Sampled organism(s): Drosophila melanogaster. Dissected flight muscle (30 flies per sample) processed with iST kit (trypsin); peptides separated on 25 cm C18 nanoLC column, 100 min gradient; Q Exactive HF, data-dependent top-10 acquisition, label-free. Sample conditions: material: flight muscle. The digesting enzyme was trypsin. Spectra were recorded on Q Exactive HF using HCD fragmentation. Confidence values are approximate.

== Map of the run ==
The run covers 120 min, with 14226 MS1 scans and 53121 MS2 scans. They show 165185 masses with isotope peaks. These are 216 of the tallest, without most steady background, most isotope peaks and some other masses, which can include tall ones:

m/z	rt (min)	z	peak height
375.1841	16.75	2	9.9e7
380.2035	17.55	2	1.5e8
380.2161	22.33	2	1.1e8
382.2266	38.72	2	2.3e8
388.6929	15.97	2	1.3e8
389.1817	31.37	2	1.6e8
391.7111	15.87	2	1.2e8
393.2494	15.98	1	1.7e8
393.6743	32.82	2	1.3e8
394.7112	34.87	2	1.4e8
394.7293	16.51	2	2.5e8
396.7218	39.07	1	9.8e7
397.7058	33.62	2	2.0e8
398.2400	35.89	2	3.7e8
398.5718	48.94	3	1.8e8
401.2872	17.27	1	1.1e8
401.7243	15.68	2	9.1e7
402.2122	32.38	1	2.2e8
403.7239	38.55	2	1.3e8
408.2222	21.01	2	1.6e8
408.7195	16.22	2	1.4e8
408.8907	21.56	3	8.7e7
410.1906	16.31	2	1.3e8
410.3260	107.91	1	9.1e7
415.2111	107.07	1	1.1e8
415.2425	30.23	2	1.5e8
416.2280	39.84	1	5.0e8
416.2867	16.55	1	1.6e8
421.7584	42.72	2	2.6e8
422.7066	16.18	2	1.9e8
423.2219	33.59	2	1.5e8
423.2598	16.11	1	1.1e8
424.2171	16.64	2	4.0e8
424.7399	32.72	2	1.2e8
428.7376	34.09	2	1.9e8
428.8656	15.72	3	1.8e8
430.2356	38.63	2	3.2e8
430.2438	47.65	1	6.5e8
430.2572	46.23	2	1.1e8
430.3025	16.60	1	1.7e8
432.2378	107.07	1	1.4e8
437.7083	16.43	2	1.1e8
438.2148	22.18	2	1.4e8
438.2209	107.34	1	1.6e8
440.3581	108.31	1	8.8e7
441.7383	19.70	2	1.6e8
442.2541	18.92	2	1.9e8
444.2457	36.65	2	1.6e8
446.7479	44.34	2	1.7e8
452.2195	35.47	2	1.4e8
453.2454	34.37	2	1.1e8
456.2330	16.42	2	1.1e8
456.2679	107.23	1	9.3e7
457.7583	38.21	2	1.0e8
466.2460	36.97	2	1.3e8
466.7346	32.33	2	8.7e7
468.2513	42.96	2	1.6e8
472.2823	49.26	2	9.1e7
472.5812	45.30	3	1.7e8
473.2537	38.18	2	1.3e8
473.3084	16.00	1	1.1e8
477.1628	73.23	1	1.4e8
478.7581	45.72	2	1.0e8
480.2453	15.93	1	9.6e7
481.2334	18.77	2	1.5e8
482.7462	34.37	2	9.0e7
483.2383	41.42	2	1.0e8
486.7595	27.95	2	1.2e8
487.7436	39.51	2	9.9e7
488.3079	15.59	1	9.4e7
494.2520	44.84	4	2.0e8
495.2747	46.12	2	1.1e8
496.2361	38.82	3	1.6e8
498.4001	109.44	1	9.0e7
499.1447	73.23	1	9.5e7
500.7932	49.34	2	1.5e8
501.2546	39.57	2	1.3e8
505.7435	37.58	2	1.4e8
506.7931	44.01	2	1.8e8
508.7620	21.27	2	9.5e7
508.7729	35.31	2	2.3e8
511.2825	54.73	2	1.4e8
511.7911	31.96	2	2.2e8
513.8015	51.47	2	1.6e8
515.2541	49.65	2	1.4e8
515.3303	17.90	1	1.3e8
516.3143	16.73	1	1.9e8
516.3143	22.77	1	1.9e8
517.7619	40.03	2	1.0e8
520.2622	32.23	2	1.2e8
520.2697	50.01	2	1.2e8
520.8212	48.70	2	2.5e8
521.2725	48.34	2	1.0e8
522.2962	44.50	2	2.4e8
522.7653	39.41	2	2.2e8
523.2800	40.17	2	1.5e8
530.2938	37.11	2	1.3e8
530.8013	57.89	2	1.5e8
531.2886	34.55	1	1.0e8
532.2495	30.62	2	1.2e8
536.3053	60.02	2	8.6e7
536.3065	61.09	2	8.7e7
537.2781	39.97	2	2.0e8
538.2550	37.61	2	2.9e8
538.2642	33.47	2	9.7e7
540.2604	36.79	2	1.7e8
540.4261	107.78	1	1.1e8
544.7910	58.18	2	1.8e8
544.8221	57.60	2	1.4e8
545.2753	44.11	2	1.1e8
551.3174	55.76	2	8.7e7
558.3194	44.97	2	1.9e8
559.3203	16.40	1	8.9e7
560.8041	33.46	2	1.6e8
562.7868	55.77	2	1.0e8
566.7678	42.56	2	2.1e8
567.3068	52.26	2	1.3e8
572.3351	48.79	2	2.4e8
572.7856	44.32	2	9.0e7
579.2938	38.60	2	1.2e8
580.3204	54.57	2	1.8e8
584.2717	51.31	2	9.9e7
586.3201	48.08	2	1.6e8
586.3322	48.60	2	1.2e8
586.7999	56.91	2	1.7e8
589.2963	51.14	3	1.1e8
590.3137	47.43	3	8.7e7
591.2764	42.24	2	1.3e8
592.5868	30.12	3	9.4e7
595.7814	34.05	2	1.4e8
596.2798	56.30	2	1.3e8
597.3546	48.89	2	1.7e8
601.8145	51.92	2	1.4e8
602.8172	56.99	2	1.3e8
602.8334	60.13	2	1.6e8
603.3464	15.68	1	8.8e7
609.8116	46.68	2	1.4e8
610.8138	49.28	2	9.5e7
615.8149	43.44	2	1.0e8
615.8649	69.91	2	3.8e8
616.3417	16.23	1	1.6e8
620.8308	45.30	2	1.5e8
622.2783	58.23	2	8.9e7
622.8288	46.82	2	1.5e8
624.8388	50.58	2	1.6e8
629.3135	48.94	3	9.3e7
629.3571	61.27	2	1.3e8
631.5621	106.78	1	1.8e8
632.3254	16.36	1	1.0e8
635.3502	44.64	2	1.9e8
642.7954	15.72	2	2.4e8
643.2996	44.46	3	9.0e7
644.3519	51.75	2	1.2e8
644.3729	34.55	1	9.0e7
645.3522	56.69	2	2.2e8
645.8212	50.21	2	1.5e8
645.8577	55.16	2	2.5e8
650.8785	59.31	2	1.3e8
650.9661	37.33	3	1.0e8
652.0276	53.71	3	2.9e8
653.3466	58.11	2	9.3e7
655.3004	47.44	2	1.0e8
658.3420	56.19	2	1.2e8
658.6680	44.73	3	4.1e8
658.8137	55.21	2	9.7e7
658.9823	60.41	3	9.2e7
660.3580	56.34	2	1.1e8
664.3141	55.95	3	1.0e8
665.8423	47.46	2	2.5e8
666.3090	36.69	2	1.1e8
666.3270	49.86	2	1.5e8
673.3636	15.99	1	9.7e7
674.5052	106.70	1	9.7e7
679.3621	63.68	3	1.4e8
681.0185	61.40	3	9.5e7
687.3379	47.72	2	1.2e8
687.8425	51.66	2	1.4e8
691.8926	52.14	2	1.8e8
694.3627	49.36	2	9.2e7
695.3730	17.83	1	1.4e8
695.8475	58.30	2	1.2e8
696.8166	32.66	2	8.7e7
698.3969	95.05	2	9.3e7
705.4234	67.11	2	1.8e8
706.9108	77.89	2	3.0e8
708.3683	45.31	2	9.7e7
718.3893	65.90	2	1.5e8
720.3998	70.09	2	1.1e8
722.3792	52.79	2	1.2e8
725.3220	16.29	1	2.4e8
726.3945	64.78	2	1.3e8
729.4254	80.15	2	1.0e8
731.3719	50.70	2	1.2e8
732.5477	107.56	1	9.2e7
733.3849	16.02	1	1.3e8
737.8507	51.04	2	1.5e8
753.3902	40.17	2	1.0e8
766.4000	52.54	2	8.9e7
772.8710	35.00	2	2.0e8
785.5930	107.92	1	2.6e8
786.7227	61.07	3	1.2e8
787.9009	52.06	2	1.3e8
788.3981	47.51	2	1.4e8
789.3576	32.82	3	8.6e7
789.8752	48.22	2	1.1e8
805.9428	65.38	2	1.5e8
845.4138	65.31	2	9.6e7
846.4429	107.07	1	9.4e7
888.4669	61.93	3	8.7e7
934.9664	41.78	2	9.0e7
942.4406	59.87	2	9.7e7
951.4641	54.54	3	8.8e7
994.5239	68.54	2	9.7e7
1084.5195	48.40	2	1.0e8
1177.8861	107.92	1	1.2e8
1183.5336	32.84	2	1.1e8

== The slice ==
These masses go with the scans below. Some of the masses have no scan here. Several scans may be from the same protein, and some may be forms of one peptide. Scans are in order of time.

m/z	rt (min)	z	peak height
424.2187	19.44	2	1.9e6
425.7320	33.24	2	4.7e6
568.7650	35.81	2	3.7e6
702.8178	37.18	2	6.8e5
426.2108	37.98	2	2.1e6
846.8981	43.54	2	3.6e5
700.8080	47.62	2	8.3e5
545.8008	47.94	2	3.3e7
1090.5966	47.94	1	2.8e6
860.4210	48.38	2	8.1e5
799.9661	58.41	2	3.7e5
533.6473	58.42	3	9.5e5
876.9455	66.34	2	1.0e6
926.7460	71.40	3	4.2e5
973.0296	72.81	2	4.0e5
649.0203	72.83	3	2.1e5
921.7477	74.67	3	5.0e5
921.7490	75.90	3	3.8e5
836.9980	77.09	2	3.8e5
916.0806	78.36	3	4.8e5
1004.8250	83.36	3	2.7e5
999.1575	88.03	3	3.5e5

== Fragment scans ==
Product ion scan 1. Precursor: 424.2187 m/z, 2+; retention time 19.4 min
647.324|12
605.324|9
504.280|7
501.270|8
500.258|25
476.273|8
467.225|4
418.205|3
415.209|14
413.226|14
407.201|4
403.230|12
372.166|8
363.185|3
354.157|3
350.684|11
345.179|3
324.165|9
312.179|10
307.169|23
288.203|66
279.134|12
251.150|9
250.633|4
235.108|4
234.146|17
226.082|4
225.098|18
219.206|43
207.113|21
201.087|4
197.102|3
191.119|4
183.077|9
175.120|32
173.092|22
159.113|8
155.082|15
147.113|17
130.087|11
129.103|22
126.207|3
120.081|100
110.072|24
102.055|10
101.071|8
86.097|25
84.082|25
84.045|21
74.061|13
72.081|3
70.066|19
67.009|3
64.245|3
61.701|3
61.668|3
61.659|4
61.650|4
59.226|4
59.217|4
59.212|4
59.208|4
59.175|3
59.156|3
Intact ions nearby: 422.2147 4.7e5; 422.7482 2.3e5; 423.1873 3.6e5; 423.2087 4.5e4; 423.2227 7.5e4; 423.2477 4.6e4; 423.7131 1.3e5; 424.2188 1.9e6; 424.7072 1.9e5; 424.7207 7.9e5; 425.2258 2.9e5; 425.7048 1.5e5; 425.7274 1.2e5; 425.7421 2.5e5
Peak assignments: 120.081 -> Imm-F, 84.082 -> Imm-K-17, 86.097 -> Imm-L/I, 110.072 -> Imm-H, 307.169 -> y5^2, 129.103 -> y1-18, 84.045 -> Imm-E-18, 207.113 -> a2, 234.146 -> y2, 147.113 -> y1, 415.209 -> prec-18^2, 130.087 -> y1-17, 350.684 -> y6^2, 102.055 -> Imm-E, 476.273 -> y4, 372.166 -> b3, 467.225 -> internal SHLE, 235.108 -> b2, 363.185 -> y3, 345.179 -> y3-18, 354.157 -> b3-18
Proposed sequence: FSHLESK
Confidence: confident
Could also be: none found
From: Granny smith, isoform F (grsm, A0A0C4FEI8)

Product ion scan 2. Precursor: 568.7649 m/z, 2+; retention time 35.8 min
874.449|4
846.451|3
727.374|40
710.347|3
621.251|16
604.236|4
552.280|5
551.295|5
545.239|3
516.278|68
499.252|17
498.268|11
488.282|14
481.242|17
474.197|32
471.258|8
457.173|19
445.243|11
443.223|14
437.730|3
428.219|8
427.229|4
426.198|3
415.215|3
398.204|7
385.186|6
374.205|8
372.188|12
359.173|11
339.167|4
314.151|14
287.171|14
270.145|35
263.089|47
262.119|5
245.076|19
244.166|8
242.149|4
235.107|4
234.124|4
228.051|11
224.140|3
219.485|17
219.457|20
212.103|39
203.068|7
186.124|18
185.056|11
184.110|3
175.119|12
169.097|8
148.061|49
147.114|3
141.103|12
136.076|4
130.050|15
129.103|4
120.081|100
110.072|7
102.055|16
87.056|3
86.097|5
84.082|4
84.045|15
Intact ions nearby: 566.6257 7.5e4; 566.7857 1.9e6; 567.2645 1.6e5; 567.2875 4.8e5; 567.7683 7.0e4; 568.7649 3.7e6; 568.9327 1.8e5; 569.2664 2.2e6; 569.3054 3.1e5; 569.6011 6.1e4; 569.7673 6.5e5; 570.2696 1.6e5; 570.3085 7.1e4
Peak assignments: 120.081 -> Imm-F, 516.278 -> b5, 148.061 -> y1, 263.089 -> y2, 727.374 -> b7, 212.103 -> internal PN, 270.145 -> b2-17, 474.197 -> internal PNFD, 245.076 -> y2-18, 499.252 -> b5-17, 102.055 -> Imm-E, 621.251 -> y5, 130.050 -> y1-18, 84.045 -> Imm-E-18, 488.282 -> a5, 287.171 -> b2, 141.103 -> internal AP-28, 359.173 -> internal PNF, 445.243 -> b4, 498.268 -> b5-18, 428.219 -> b4-17, 169.097 -> internal AP, 374.205 -> b3, 262.119 -> internal NF, 427.229 -> b4-18, 234.124 -> internal NF-28, 874.449 -> b8, 604.236 -> y5-17, 437.730 -> b8^2, 184.110 -> internal PN-28, 846.451 -> a8, 710.347 -> b7-17, 87.056 -> Imm-N
Proposed sequence: TK(+57.02)SAAPNFDE
Confidence: leaning
Could also be: none found
From: GEO09626p1 (ND-MLRQ, Q8SYJ2), if the peptide is right

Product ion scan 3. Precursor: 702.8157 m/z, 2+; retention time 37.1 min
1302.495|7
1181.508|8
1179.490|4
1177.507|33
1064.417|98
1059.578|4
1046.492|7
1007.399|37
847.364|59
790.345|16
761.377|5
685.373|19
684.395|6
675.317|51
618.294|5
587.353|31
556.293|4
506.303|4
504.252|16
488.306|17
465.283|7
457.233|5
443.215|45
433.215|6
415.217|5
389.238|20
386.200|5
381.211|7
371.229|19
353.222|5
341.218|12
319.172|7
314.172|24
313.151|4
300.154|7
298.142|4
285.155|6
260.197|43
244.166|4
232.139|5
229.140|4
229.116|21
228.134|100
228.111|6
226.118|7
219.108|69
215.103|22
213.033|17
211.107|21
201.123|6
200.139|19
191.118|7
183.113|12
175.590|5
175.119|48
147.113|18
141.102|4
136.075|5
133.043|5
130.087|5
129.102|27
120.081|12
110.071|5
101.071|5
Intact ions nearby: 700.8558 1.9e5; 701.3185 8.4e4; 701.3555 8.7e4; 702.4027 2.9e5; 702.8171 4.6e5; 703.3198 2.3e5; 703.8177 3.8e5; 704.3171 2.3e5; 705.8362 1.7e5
Peak assignments: 228.134 -> b2, 1064.417 -> y11, 847.364 -> y9, 675.317 -> y7, 175.119 -> y1, 1007.399 -> y10, 1177.507 -> y12, 211.107 -> b2-17, 200.139 -> a2, 790.345 -> y8, 504.252 -> y5, 341.218 -> b3, 319.172 -> y3, 381.211 -> b4-17, 433.215 -> y4, 285.155 -> internal NLG, 618.294 -> y6, 133.043 -> Imm-C(cam), 232.139 -> y2, 229.140 -> b2 13C
Proposed sequence: LNLGC(+57.02)GDGNANSGR
Confidence: confident
Could also be: none found
From: Granny smith, isoform F (grsm, A0A0C4FEI8)

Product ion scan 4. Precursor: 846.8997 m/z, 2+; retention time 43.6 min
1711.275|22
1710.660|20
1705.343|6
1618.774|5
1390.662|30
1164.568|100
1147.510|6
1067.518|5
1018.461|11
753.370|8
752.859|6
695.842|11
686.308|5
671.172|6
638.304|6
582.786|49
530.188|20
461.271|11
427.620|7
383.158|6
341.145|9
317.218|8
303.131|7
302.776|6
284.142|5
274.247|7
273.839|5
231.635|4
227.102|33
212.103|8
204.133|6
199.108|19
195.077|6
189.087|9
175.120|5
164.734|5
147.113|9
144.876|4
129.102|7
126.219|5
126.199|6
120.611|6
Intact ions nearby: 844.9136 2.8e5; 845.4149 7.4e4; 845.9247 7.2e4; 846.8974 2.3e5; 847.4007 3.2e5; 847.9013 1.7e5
Peak assignments: 1164.568 -> y8, 582.786 -> y8^2, 227.102 -> internal PE, 1390.662 -> y10, 199.108 -> internal PE-28, 461.271 -> y3, 695.842 -> y10^2, 341.145 -> internal NPE, 189.087 -> b2, 147.113 -> y1, 212.103 -> internal NP, 129.102 -> y1-18, 303.131 -> b3, 752.859 -> y11^2, 638.304 -> y9-18^2, 383.158 -> b4-17, 1067.518 -> y7, 284.142 -> internal PW
Proposed sequence: TSNPEPWQEYK(+57.02)EK
Confidence: tentative
Could also be: TSNPEPWQEYKE(+57.02)K, doubtful
The peaks do not settle the modification site.
From: GEO09626p1 (ND-MLRQ, Q8SYJ2), if the peptide is right

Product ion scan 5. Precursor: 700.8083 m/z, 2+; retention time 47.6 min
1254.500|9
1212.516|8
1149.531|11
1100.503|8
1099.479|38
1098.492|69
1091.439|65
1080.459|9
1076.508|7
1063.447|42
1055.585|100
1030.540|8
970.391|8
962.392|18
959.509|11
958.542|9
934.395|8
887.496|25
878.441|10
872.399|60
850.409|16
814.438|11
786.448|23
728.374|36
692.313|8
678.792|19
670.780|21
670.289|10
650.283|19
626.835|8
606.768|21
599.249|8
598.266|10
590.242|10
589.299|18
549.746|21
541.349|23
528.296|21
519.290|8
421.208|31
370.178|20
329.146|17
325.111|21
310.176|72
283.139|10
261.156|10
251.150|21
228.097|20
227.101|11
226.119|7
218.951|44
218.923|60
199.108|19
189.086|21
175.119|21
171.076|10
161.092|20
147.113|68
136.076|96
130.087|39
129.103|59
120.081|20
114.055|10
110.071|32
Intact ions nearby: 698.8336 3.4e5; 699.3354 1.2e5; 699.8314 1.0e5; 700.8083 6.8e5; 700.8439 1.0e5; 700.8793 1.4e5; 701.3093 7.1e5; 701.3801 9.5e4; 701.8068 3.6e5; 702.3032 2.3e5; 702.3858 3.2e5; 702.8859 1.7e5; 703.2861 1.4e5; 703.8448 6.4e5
Peak assignments: 136.076 -> Imm-Y, 310.176 -> y2, 1098.492 -> y8, 147.113 -> y1, 1091.439 -> b9, 129.103 -> y1-18, 1063.447 -> a9, 130.087 -> y1-17, 421.208 -> y3-18, 549.746 -> y8^2, 606.768 -> y9^2, 189.086 -> b2, 161.092 -> a2, 650.283 -> y10^2, 962.392 -> b8, 850.409 -> y6, 171.076 -> b2-18, 1254.500 -> b10, 1212.516 -> y9
Proposed sequence: TSNPEPWQEYK with a sodium ion in place of a proton (+21.982 Da); the site is not settled
Confidence: fairly confident
Could also be: none found
From: GEO09626p1 (ND-MLRQ, Q8SYJ2)

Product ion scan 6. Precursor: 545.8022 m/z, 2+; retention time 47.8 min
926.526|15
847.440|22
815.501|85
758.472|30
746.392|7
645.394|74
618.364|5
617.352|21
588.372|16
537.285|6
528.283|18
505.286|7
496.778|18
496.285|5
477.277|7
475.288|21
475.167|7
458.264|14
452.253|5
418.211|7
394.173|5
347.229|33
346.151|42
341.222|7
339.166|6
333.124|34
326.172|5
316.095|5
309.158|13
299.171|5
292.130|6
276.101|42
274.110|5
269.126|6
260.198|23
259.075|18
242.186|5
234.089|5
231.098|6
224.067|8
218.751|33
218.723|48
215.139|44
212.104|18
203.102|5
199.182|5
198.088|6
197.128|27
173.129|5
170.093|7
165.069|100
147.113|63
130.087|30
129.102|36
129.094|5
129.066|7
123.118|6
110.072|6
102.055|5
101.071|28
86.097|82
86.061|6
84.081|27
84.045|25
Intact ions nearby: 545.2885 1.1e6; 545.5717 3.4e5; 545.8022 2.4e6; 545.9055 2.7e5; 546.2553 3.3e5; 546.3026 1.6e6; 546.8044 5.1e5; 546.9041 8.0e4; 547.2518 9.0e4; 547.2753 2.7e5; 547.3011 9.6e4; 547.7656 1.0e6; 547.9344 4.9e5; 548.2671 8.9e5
Peak assignments: 815.501 -> y8, 86.097 -> Imm-L/I, 645.394 -> y6, 147.113 -> y1, 276.101 -> b2, 129.102 -> y1-18, 333.124 -> b3, 347.229 -> y3, 758.472 -> y7, 130.087 -> y1-17, 101.071 -> Imm-Q, 84.081 -> Imm-K-17, 84.045 -> Imm-Q-17, 260.198 -> y2, 475.288 -> y4, 259.075 -> b2-17, 212.104 -> b2-64, 588.372 -> y5, 926.526 -> y9-17, 458.264 -> y4-17, 269.126 -> b3-64, 537.285 -> prec-17^2, 299.171 -> internal QGL, 316.095 -> b3-17, 242.186 -> y2-18
Proposed sequence: M(+15.99)QGLGLQSLK
Confidence: confident
Could also be: none found
From: GEO09626p1 (ND-MLRQ, Q8SYJ2)

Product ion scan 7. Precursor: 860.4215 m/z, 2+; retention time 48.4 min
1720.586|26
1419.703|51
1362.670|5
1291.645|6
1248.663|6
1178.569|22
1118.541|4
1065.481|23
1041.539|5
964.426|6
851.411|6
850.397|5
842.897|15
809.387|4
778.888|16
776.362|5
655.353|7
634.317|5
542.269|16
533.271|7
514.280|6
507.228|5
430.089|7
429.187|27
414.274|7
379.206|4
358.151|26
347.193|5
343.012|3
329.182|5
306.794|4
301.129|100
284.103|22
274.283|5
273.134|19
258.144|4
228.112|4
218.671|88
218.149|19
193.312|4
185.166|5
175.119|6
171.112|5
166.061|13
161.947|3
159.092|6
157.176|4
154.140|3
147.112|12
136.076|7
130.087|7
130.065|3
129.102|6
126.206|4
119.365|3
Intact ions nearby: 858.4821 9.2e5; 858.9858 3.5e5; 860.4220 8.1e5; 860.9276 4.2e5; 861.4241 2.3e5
Peak assignments: 301.129 -> b2, 1419.703 -> y13, 429.187 -> b4, 358.151 -> b3, 1065.481 -> y9, 1178.569 -> y10, 218.149 -> y2, 273.134 -> a2, 778.888 -> y14^2, 542.269 -> b5, 147.112 -> y1, 130.087 -> y1-17, 533.271 -> y4, 655.353 -> b6, 136.076 -> Imm-Y, 159.092 -> Imm-W, 1291.645 -> y11, 964.426 -> y8, 129.102 -> y1-18, 851.411 -> prec-18^2, 850.397 -> y7, 329.182 -> y3-18, 347.193 -> y3, 1362.670 -> y12, 634.317 -> y5, 379.206 -> internal HGAI
Proposed sequence: YHGAILTNSETWEAK
Confidence: confident
Could also be: none found
From: Granny smith, isoform F (grsm, A0A0C4FEI8)

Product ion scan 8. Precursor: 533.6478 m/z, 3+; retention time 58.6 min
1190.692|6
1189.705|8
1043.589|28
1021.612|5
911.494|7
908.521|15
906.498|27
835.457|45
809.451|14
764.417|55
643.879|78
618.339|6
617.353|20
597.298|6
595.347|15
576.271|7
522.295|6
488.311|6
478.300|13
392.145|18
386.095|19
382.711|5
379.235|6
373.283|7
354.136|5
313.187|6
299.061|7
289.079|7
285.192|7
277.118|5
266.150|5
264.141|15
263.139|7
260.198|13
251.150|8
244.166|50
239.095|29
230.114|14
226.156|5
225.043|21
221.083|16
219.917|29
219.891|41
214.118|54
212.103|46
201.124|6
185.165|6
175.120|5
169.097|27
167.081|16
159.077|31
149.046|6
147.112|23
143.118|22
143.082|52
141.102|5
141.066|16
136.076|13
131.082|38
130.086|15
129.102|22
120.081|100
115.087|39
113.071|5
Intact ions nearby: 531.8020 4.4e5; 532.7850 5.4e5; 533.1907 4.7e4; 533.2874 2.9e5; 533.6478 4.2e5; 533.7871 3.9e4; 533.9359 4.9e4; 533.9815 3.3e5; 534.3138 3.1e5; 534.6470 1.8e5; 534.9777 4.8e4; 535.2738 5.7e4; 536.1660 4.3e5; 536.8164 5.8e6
Peak assignments: 643.879 -> y12^2, 214.118 -> b3, 143.082 -> b2, 244.166 -> y2, 115.087 -> a2, 147.112 -> y1, 129.102 -> y1-18, 908.521 -> y8, 130.086 -> y1-17, 595.347 -> y11^2, 809.451 -> y7, 478.300 -> internal PPALV, 1189.705 -> y11, 285.192 -> a4, 379.235 -> internal PPAL, 597.298 -> y5, 313.187 -> b4, 226.156 -> y2-18, 266.150 -> internal PPA, 1021.612 -> y9
Proposed sequence: AAAVPPALVVLSHEPK
Confidence: confident
Could also be: none found
From: Granny smith, isoform F (grsm, A0A0C4FEI8)

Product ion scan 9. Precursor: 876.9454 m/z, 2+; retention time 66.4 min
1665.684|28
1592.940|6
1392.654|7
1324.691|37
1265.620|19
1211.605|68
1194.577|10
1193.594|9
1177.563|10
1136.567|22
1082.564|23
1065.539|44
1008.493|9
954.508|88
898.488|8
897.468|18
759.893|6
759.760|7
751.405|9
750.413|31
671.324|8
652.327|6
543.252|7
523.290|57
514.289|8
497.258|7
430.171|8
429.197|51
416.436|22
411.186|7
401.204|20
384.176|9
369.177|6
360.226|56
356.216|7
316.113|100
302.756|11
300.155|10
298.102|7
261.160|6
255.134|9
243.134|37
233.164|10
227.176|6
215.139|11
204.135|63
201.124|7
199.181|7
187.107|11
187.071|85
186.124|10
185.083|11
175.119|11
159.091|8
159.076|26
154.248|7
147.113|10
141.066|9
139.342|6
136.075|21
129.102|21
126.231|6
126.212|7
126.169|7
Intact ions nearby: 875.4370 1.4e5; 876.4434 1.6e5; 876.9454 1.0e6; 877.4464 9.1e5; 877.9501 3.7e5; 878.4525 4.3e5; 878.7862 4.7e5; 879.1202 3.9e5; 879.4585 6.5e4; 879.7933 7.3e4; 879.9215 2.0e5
Peak assignments: 316.113 -> b3, 954.508 -> y10, 187.071 -> b2, 1211.605 -> y12, 204.135 -> y2, 523.290 -> y5, 360.226 -> y4, 429.197 -> b4, 1065.539 -> y11-17, 1324.691 -> y13, 243.134 -> internal EL, 750.413 -> y8, 159.076 -> a2, 1082.564 -> y11, 129.102 -> y1-18, 136.075 -> Imm-Y, 401.204 -> a4, 897.468 -> y9, 187.107 -> y2-17, 215.139 -> internal EL-28, 186.124 -> y2-18, 147.113 -> y1, 1194.577 -> y12-17, 1193.594 -> y12-18, 671.324 -> b6, 411.186 -> b4-18, 298.102 -> b3-18, 356.216 -> internal ELL, 199.181 -> internal LL-28, 227.176 -> internal LL
Proposed sequence: GEELLEQGFGGIYGVGK
Confidence: confident
Could also be: none found
From: Granny smith, isoform F (grsm, A0A0C4FEI8)

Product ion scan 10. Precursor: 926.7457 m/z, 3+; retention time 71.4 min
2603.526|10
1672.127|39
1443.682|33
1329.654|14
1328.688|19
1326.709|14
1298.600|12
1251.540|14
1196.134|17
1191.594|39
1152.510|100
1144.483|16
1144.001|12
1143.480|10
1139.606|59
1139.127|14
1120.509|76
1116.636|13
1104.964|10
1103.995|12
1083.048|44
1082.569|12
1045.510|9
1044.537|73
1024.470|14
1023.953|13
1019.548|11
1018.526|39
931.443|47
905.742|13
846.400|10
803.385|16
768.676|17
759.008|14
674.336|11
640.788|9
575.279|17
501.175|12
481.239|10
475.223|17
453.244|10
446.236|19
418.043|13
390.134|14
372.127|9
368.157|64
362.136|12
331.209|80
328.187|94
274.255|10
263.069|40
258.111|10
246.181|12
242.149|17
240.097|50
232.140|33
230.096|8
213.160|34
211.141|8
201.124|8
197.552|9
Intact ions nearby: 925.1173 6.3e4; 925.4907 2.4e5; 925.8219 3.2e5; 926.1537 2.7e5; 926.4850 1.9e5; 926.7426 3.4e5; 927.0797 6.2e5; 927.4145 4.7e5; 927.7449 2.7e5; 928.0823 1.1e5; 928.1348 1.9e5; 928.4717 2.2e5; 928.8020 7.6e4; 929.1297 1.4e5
Peak assignments: 1152.510 -> y19^2, 328.187 -> b3, 331.209 -> y3, 1120.509 -> y19-64^2, 1044.537 -> y9, 240.097 -> internal QE-18, 931.443 -> y8, 263.069 -> internal DM(+15.99), 1191.594 -> y10, 213.160 -> b2, 1443.682 -> y12, 232.140 -> y2, 446.236 -> y4, 242.149 -> internal IQ, 475.223 -> b4, 575.279 -> y5, 803.385 -> y7, 1023.953 -> y17^2, 1103.995 -> y18^2, 362.136 -> internal VDM(+15.99), 501.175 -> internal PC(+57.02)NE, 1144.001 -> y19-17^2, 674.336 -> y6, 258.111 -> internal QE, 1143.480 -> y19-18^2
Proposed sequence: IVDM(+15.99)PC(+57.02)NEM(+15.99)NVDHFIQEVEDVGR
Confidence: confident
Could also be: none found
From: Granny smith, isoform F (grsm, A0A0C4FEI8)

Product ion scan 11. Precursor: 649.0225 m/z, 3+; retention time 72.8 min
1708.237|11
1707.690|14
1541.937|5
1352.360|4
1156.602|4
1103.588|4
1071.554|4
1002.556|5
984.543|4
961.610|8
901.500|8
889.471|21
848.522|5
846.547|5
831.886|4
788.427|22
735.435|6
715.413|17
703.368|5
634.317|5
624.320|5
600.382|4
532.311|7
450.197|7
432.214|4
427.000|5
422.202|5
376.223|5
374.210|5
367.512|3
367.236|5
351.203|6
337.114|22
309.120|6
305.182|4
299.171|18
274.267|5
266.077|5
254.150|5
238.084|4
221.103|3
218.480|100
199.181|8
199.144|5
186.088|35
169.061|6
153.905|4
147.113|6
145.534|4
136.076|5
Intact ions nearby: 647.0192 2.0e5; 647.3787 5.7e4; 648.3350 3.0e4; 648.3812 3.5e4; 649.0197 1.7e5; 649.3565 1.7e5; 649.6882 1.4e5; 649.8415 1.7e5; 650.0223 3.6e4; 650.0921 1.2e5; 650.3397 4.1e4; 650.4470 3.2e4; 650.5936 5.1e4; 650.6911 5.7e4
Peak assignments: 186.088 -> b2, 788.427 -> y9, 889.471 -> y10, 299.171 -> b3, 532.311 -> y6, 169.061 -> b2-17, 147.113 -> y1, 1002.556 -> y11, 376.223 -> y4, 984.543 -> y11-18, 305.182 -> y3
Proposed sequence: ANIILDMATLTGAQGVATGK
Confidence: confident
Could also be: none found
From: Granny smith, isoform F (grsm, A0A0C4FEI8)

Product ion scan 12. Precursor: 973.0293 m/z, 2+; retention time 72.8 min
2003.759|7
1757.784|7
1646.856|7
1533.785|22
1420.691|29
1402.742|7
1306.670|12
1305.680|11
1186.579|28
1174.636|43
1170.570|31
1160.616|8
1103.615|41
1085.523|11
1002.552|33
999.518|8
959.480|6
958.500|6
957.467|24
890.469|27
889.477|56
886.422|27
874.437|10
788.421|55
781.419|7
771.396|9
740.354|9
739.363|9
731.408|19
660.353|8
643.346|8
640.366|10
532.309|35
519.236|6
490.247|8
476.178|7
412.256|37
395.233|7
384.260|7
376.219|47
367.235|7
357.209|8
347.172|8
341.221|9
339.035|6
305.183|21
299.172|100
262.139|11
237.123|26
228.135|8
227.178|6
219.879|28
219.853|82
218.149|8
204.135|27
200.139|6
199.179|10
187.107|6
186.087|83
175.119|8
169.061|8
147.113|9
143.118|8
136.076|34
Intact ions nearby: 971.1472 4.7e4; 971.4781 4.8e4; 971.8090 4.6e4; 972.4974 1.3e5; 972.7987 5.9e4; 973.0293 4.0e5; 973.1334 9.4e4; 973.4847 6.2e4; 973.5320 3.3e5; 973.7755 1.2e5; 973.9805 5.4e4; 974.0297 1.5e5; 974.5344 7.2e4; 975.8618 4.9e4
The same neutral mass as scan 11, at another charge and at about the same time. Shared peaks include that scan's b3, y1, y3, y4, y6, y9, y10 and y11.
Peak assignments: 299.172 -> b3, 186.087 -> b2, 889.477 -> y10, 788.421 -> y9, 376.219 -> y4, 1174.636 -> y13, 1103.615 -> y12, 412.256 -> b4, 532.309 -> y6, 1002.552 -> y11, 1420.691 -> y15, 204.135 -> y2, 1533.785 -> y16, 305.183 -> y3, 731.408 -> y8, 1305.680 -> y14, 640.366 -> b6, 341.221 -> internal NII, 771.396 -> b7, 147.113 -> y1, 643.346 -> y7-17, 228.135 -> internal NI, 169.061 -> b2-17, 384.260 -> a4, 1646.856 -> y17, 395.233 -> b4-17, 200.139 -> internal NI-28, 187.107 -> y2-17
Proposed sequence: ANIILDMATLTGAQGVATGK
Confidence: confident
Could also be: none found
From: Granny smith, isoform F (grsm, A0A0C4FEI8)

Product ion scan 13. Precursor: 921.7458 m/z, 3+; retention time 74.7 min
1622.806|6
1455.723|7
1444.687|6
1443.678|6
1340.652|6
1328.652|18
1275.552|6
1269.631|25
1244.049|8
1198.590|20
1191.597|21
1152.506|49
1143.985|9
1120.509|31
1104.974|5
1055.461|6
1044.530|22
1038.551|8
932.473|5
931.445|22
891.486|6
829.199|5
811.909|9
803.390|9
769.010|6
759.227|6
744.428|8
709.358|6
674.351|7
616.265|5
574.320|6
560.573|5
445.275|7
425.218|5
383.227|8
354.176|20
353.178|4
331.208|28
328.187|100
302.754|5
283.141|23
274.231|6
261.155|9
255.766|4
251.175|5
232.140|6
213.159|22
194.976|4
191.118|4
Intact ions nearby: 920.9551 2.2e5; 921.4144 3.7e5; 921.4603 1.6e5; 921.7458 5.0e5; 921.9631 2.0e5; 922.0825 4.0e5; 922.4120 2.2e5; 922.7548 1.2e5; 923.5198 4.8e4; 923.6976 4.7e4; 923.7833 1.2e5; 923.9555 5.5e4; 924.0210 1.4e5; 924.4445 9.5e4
Peak assignments: 328.187 -> b3, 1152.506 -> y19^2, 1120.509 -> y19-64^2, 331.208 -> y3, 213.159 -> b2, 931.445 -> y8, 1044.530 -> y9, 1191.597 -> y10, 1328.652 -> y11, 1143.985 -> y19-17^2, 803.390 -> y7, 674.351 -> y6, 1444.687 -> y12 13C, 232.140 -> y2, 1443.678 -> y12
Proposed sequence: IVDMPC(+57.02)NEM(+15.99)NVDHFIQEVEDVGR via the M+1 peak
Confidence: confident
Could also be: none found
From: Granny smith, isoform F (grsm, A0A0C4FEI8)

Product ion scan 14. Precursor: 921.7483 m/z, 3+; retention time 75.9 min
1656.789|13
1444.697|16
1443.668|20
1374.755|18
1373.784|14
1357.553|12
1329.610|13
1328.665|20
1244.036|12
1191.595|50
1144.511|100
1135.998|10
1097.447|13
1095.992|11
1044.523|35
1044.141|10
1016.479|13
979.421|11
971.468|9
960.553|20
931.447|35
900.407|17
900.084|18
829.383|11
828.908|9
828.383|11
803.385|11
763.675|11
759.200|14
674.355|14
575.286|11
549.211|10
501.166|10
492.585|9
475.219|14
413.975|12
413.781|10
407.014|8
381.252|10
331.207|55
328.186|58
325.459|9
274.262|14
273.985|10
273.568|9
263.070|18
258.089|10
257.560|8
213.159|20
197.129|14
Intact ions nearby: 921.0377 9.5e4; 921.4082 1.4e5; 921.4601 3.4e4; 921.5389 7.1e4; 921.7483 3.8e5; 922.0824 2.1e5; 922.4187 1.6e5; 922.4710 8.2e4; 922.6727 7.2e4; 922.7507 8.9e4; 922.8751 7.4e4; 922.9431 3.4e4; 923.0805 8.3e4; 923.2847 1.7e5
Peak assignments: 1144.511 -> y19^2, 328.186 -> b3, 331.207 -> y3, 1191.595 -> y10, 931.447 -> y8, 1044.523 -> y9, 213.159 -> b2, 1443.668 -> y12, 1328.665 -> y11, 263.070 -> internal DM(+15.99), 674.355 -> y6, 475.219 -> b4, 1656.789 -> y14, 1095.992 -> y18^2, 803.385 -> y7, 575.286 -> y5, 1135.998 -> y19-17^2, 258.089 -> internal PC(+57.02), 828.908 -> y14^2
Proposed sequence: IVDM(+15.99)PC(+57.02)NEMNVDHFIQEVEDVGR via the M+1 peak
Confidence: confident
Could also be: none found
From: Granny smith, isoform F (grsm, A0A0C4FEI8)

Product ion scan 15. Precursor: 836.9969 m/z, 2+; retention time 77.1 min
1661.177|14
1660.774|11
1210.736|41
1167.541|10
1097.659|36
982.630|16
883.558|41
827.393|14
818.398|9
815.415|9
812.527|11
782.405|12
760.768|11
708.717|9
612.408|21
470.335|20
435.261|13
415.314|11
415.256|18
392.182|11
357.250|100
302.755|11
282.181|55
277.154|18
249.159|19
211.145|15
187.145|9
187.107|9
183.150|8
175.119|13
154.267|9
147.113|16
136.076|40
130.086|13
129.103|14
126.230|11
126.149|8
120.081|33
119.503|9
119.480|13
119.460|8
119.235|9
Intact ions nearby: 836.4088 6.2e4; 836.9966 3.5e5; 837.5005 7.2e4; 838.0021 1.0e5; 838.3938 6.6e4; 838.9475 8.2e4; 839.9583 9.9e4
Peak assignments: 357.250 -> y3, 282.181 -> b3-18, 883.558 -> y9, 1210.736 -> y12, 136.076 -> Imm-Y, 1097.659 -> y11, 612.408 -> y6, 470.335 -> y4, 249.159 -> internal LY-28, 277.154 -> internal LY, 147.113 -> y1, 982.630 -> y10, 211.145 -> internal LP, 129.103 -> y1-18, 130.086 -> y1-17, 812.527 -> y8, 392.182 -> internal YLD, 187.107 -> b2, 183.150 -> internal LP-28
Proposed sequence: VSLYLDVATVAALPLK
Confidence: confident
Could also be: none found
From: Granny smith, isoform F (grsm, A0A0C4FEI8)

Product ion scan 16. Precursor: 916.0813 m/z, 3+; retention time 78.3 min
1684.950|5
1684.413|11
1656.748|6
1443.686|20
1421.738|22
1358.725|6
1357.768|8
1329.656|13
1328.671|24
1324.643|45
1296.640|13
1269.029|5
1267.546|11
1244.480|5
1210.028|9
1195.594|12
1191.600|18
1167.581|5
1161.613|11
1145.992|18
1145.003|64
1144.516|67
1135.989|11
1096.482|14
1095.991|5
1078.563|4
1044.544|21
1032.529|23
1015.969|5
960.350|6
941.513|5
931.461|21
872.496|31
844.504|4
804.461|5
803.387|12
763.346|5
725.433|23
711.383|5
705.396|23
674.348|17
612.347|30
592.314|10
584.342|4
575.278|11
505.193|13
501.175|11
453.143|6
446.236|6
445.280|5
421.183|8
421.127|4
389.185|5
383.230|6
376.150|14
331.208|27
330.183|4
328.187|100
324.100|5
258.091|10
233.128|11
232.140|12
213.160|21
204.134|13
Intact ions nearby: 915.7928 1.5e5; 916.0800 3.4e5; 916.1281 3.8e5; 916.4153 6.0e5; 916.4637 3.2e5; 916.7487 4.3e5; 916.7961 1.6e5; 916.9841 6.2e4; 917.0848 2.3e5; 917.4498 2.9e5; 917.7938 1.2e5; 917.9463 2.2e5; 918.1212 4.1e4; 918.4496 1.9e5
Compared with scan 10, this peptide measures about 31.99 Da lighter. The peaks in common include that scan's y4, y5, y6, y7, y8, y9, y10 and y12.
Peak assignments: 328.187 -> b3, 1144.516 -> y19^2, 331.208 -> y3, 1328.671 -> y11, 931.461 -> y8, 213.160 -> b2, 1044.544 -> y9, 1443.686 -> y12, 1191.600 -> y10, 674.348 -> y6, 803.387 -> y7, 232.140 -> y2, 501.175 -> internal PC(+57.02)NE, 1267.546 -> y21^2, 1135.989 -> y19-17^2, 575.278 -> y5, 258.091 -> internal PC(+57.02), 1210.028 -> y20^2, 446.236 -> y4, 1015.969 -> y17^2, 1095.991 -> y18^2
Proposed sequence: IVDMPC(+57.02)NEMNVDHFIQEVEDVGR
Confidence: confident
Could also be: none found
From: Granny smith, isoform F (grsm, A0A0C4FEI8)

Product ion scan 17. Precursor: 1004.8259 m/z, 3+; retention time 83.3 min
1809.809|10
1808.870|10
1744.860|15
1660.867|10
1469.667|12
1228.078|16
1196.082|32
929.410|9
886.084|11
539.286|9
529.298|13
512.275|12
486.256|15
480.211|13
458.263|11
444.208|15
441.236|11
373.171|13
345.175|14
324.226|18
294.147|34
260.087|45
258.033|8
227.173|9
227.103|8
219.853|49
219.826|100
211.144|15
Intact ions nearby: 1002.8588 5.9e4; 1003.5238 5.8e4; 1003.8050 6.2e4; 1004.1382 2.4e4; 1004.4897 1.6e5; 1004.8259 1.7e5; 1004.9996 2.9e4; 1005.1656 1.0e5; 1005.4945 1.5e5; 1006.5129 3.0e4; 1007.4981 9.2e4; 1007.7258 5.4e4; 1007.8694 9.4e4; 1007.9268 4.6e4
Peak assignments: 260.087 -> b3, 294.147 -> y2, 1196.082 -> y21-64^2, 324.226 -> internal PII, 1228.078 -> y21^2, 1744.860 -> y16-64, 486.256 -> b5, 345.175 -> a4, 480.211 -> y4, 529.298 -> y5-64, 373.171 -> b4, 1469.667 -> y13, 539.286 -> b6-18
Proposed sequence: SGDLLAPIIYC(+57.02)PELHFSEFASAIADM(+15.99)K via the M+1 peak
Confidence: fairly confident
Could also be: none found
From: Granny smith, isoform F (grsm, A0A0C4FEI8)

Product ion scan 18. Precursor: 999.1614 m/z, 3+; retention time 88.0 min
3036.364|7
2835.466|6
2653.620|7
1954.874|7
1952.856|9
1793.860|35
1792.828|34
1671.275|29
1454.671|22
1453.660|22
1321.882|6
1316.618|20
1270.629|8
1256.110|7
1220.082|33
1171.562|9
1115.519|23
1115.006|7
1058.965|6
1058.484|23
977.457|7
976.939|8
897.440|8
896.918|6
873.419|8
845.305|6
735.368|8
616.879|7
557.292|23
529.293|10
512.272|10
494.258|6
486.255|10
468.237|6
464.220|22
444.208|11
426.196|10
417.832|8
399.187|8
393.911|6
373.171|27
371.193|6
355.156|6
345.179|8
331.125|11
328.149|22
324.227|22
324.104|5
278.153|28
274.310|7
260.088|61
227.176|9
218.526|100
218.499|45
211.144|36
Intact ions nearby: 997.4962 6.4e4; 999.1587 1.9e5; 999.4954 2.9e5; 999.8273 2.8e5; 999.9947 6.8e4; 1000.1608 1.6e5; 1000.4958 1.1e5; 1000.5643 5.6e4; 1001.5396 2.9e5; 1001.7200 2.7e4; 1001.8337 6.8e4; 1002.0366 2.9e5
Peak assignments: 260.088 -> b3, 211.144 -> internal PI, 1792.828 -> y16, 1220.082 -> y21^2, 278.153 -> y2, 373.171 -> b4, 1058.484 -> y18^2, 557.292 -> b6, 464.220 -> y4, 1454.671 -> y13 13C, 324.227 -> internal PII, 1453.660 -> y13, 1316.618 -> y12, 529.293 -> a6, 486.255 -> b5, 1952.856 -> y17, 227.176 -> internal LL, 1171.562 -> y20^2, 735.368 -> y7, 345.179 -> a4, 976.939 -> y17^2, 1115.006 -> y19^2, 371.193 -> internal AIAD, 468.237 -> b5-18, 355.156 -> b4-18, 896.918 -> y16^2
Proposed sequence: SGDLLAPIIYC(+57.02)PELHFSEFASAIADMK
Confidence: confident
Could also be: none found
From: Granny smith, isoform F (grsm, A0A0C4FEI8)

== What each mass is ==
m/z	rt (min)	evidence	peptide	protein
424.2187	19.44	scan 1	FSHLESK	grsm
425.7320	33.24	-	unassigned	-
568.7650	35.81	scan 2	TK(+57.02)SAAPNFDE (uncertain)	ND-MLRQ, if the peptide is right
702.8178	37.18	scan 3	LNLGC(+57.02)GDGNANSGR	grsm
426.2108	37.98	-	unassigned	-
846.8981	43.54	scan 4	TSNPEPWQEYK(+57.02)EK (uncertain)	ND-MLRQ, if the peptide is right
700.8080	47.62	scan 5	TSNPEPWQEYK, carrying a sodium ion in place of a proton (+21.982 Da) at an undetermined site	ND-MLRQ
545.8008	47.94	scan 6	M(+15.99)QGLGLQSLK	ND-MLRQ
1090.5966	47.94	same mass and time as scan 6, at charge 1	M(+15.99)QGLGLQSLK	ND-MLRQ
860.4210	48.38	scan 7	YHGAILTNSETWEAK	grsm
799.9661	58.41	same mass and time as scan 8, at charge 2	AAAVPPALVVLSHEPK	grsm
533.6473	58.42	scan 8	AAAVPPALVVLSHEPK	grsm
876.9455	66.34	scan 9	GEELLEQGFGGIYGVGK	grsm
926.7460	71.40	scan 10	IVDM(+15.99)PC(+57.02)NEM(+15.99)NVDHFIQEVEDVGR	grsm
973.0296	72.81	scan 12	ANIILDMATLTGAQGVATGK	grsm
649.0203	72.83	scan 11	ANIILDMATLTGAQGVATGK	grsm
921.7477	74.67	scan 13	IVDMPC(+57.02)NEM(+15.99)NVDHFIQEVEDVGR via the M+1 peak	grsm
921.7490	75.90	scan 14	IVDM(+15.99)PC(+57.02)NEMNVDHFIQEVEDVGR via the M+1 peak	grsm
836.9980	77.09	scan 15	VSLYLDVATVAALPLK	grsm
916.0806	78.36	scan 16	IVDMPC(+57.02)NEMNVDHFIQEVEDVGR	grsm
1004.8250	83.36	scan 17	SGDLLAPIIYC(+57.02)PELHFSEFASAIADM(+15.99)K via the M+1 peak	grsm
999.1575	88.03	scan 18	SGDLLAPIIYC(+57.02)PELHFSEFASAIADMK	grsm

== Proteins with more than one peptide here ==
- Scans 1, 3, 7, 8, 9, 10, 11, 12, 13, 14, 15, 16, 17 and 18: 9 peptides of Granny smith, isoform F (grsm, A0A0C4FEI8). These scans cover residues 157-163, 188-203, 270-283, 325-347, 358-390, 503-537 and 545-571 of its 655 residues.
- Scans 5 and 6: 2 peptides of GEO09626p1 (ND-MLRQ, Q8SYJ2). These scans cover residues 1-10 and 48-58 of its 83 residues. Scans 2 and 4 may belong here too.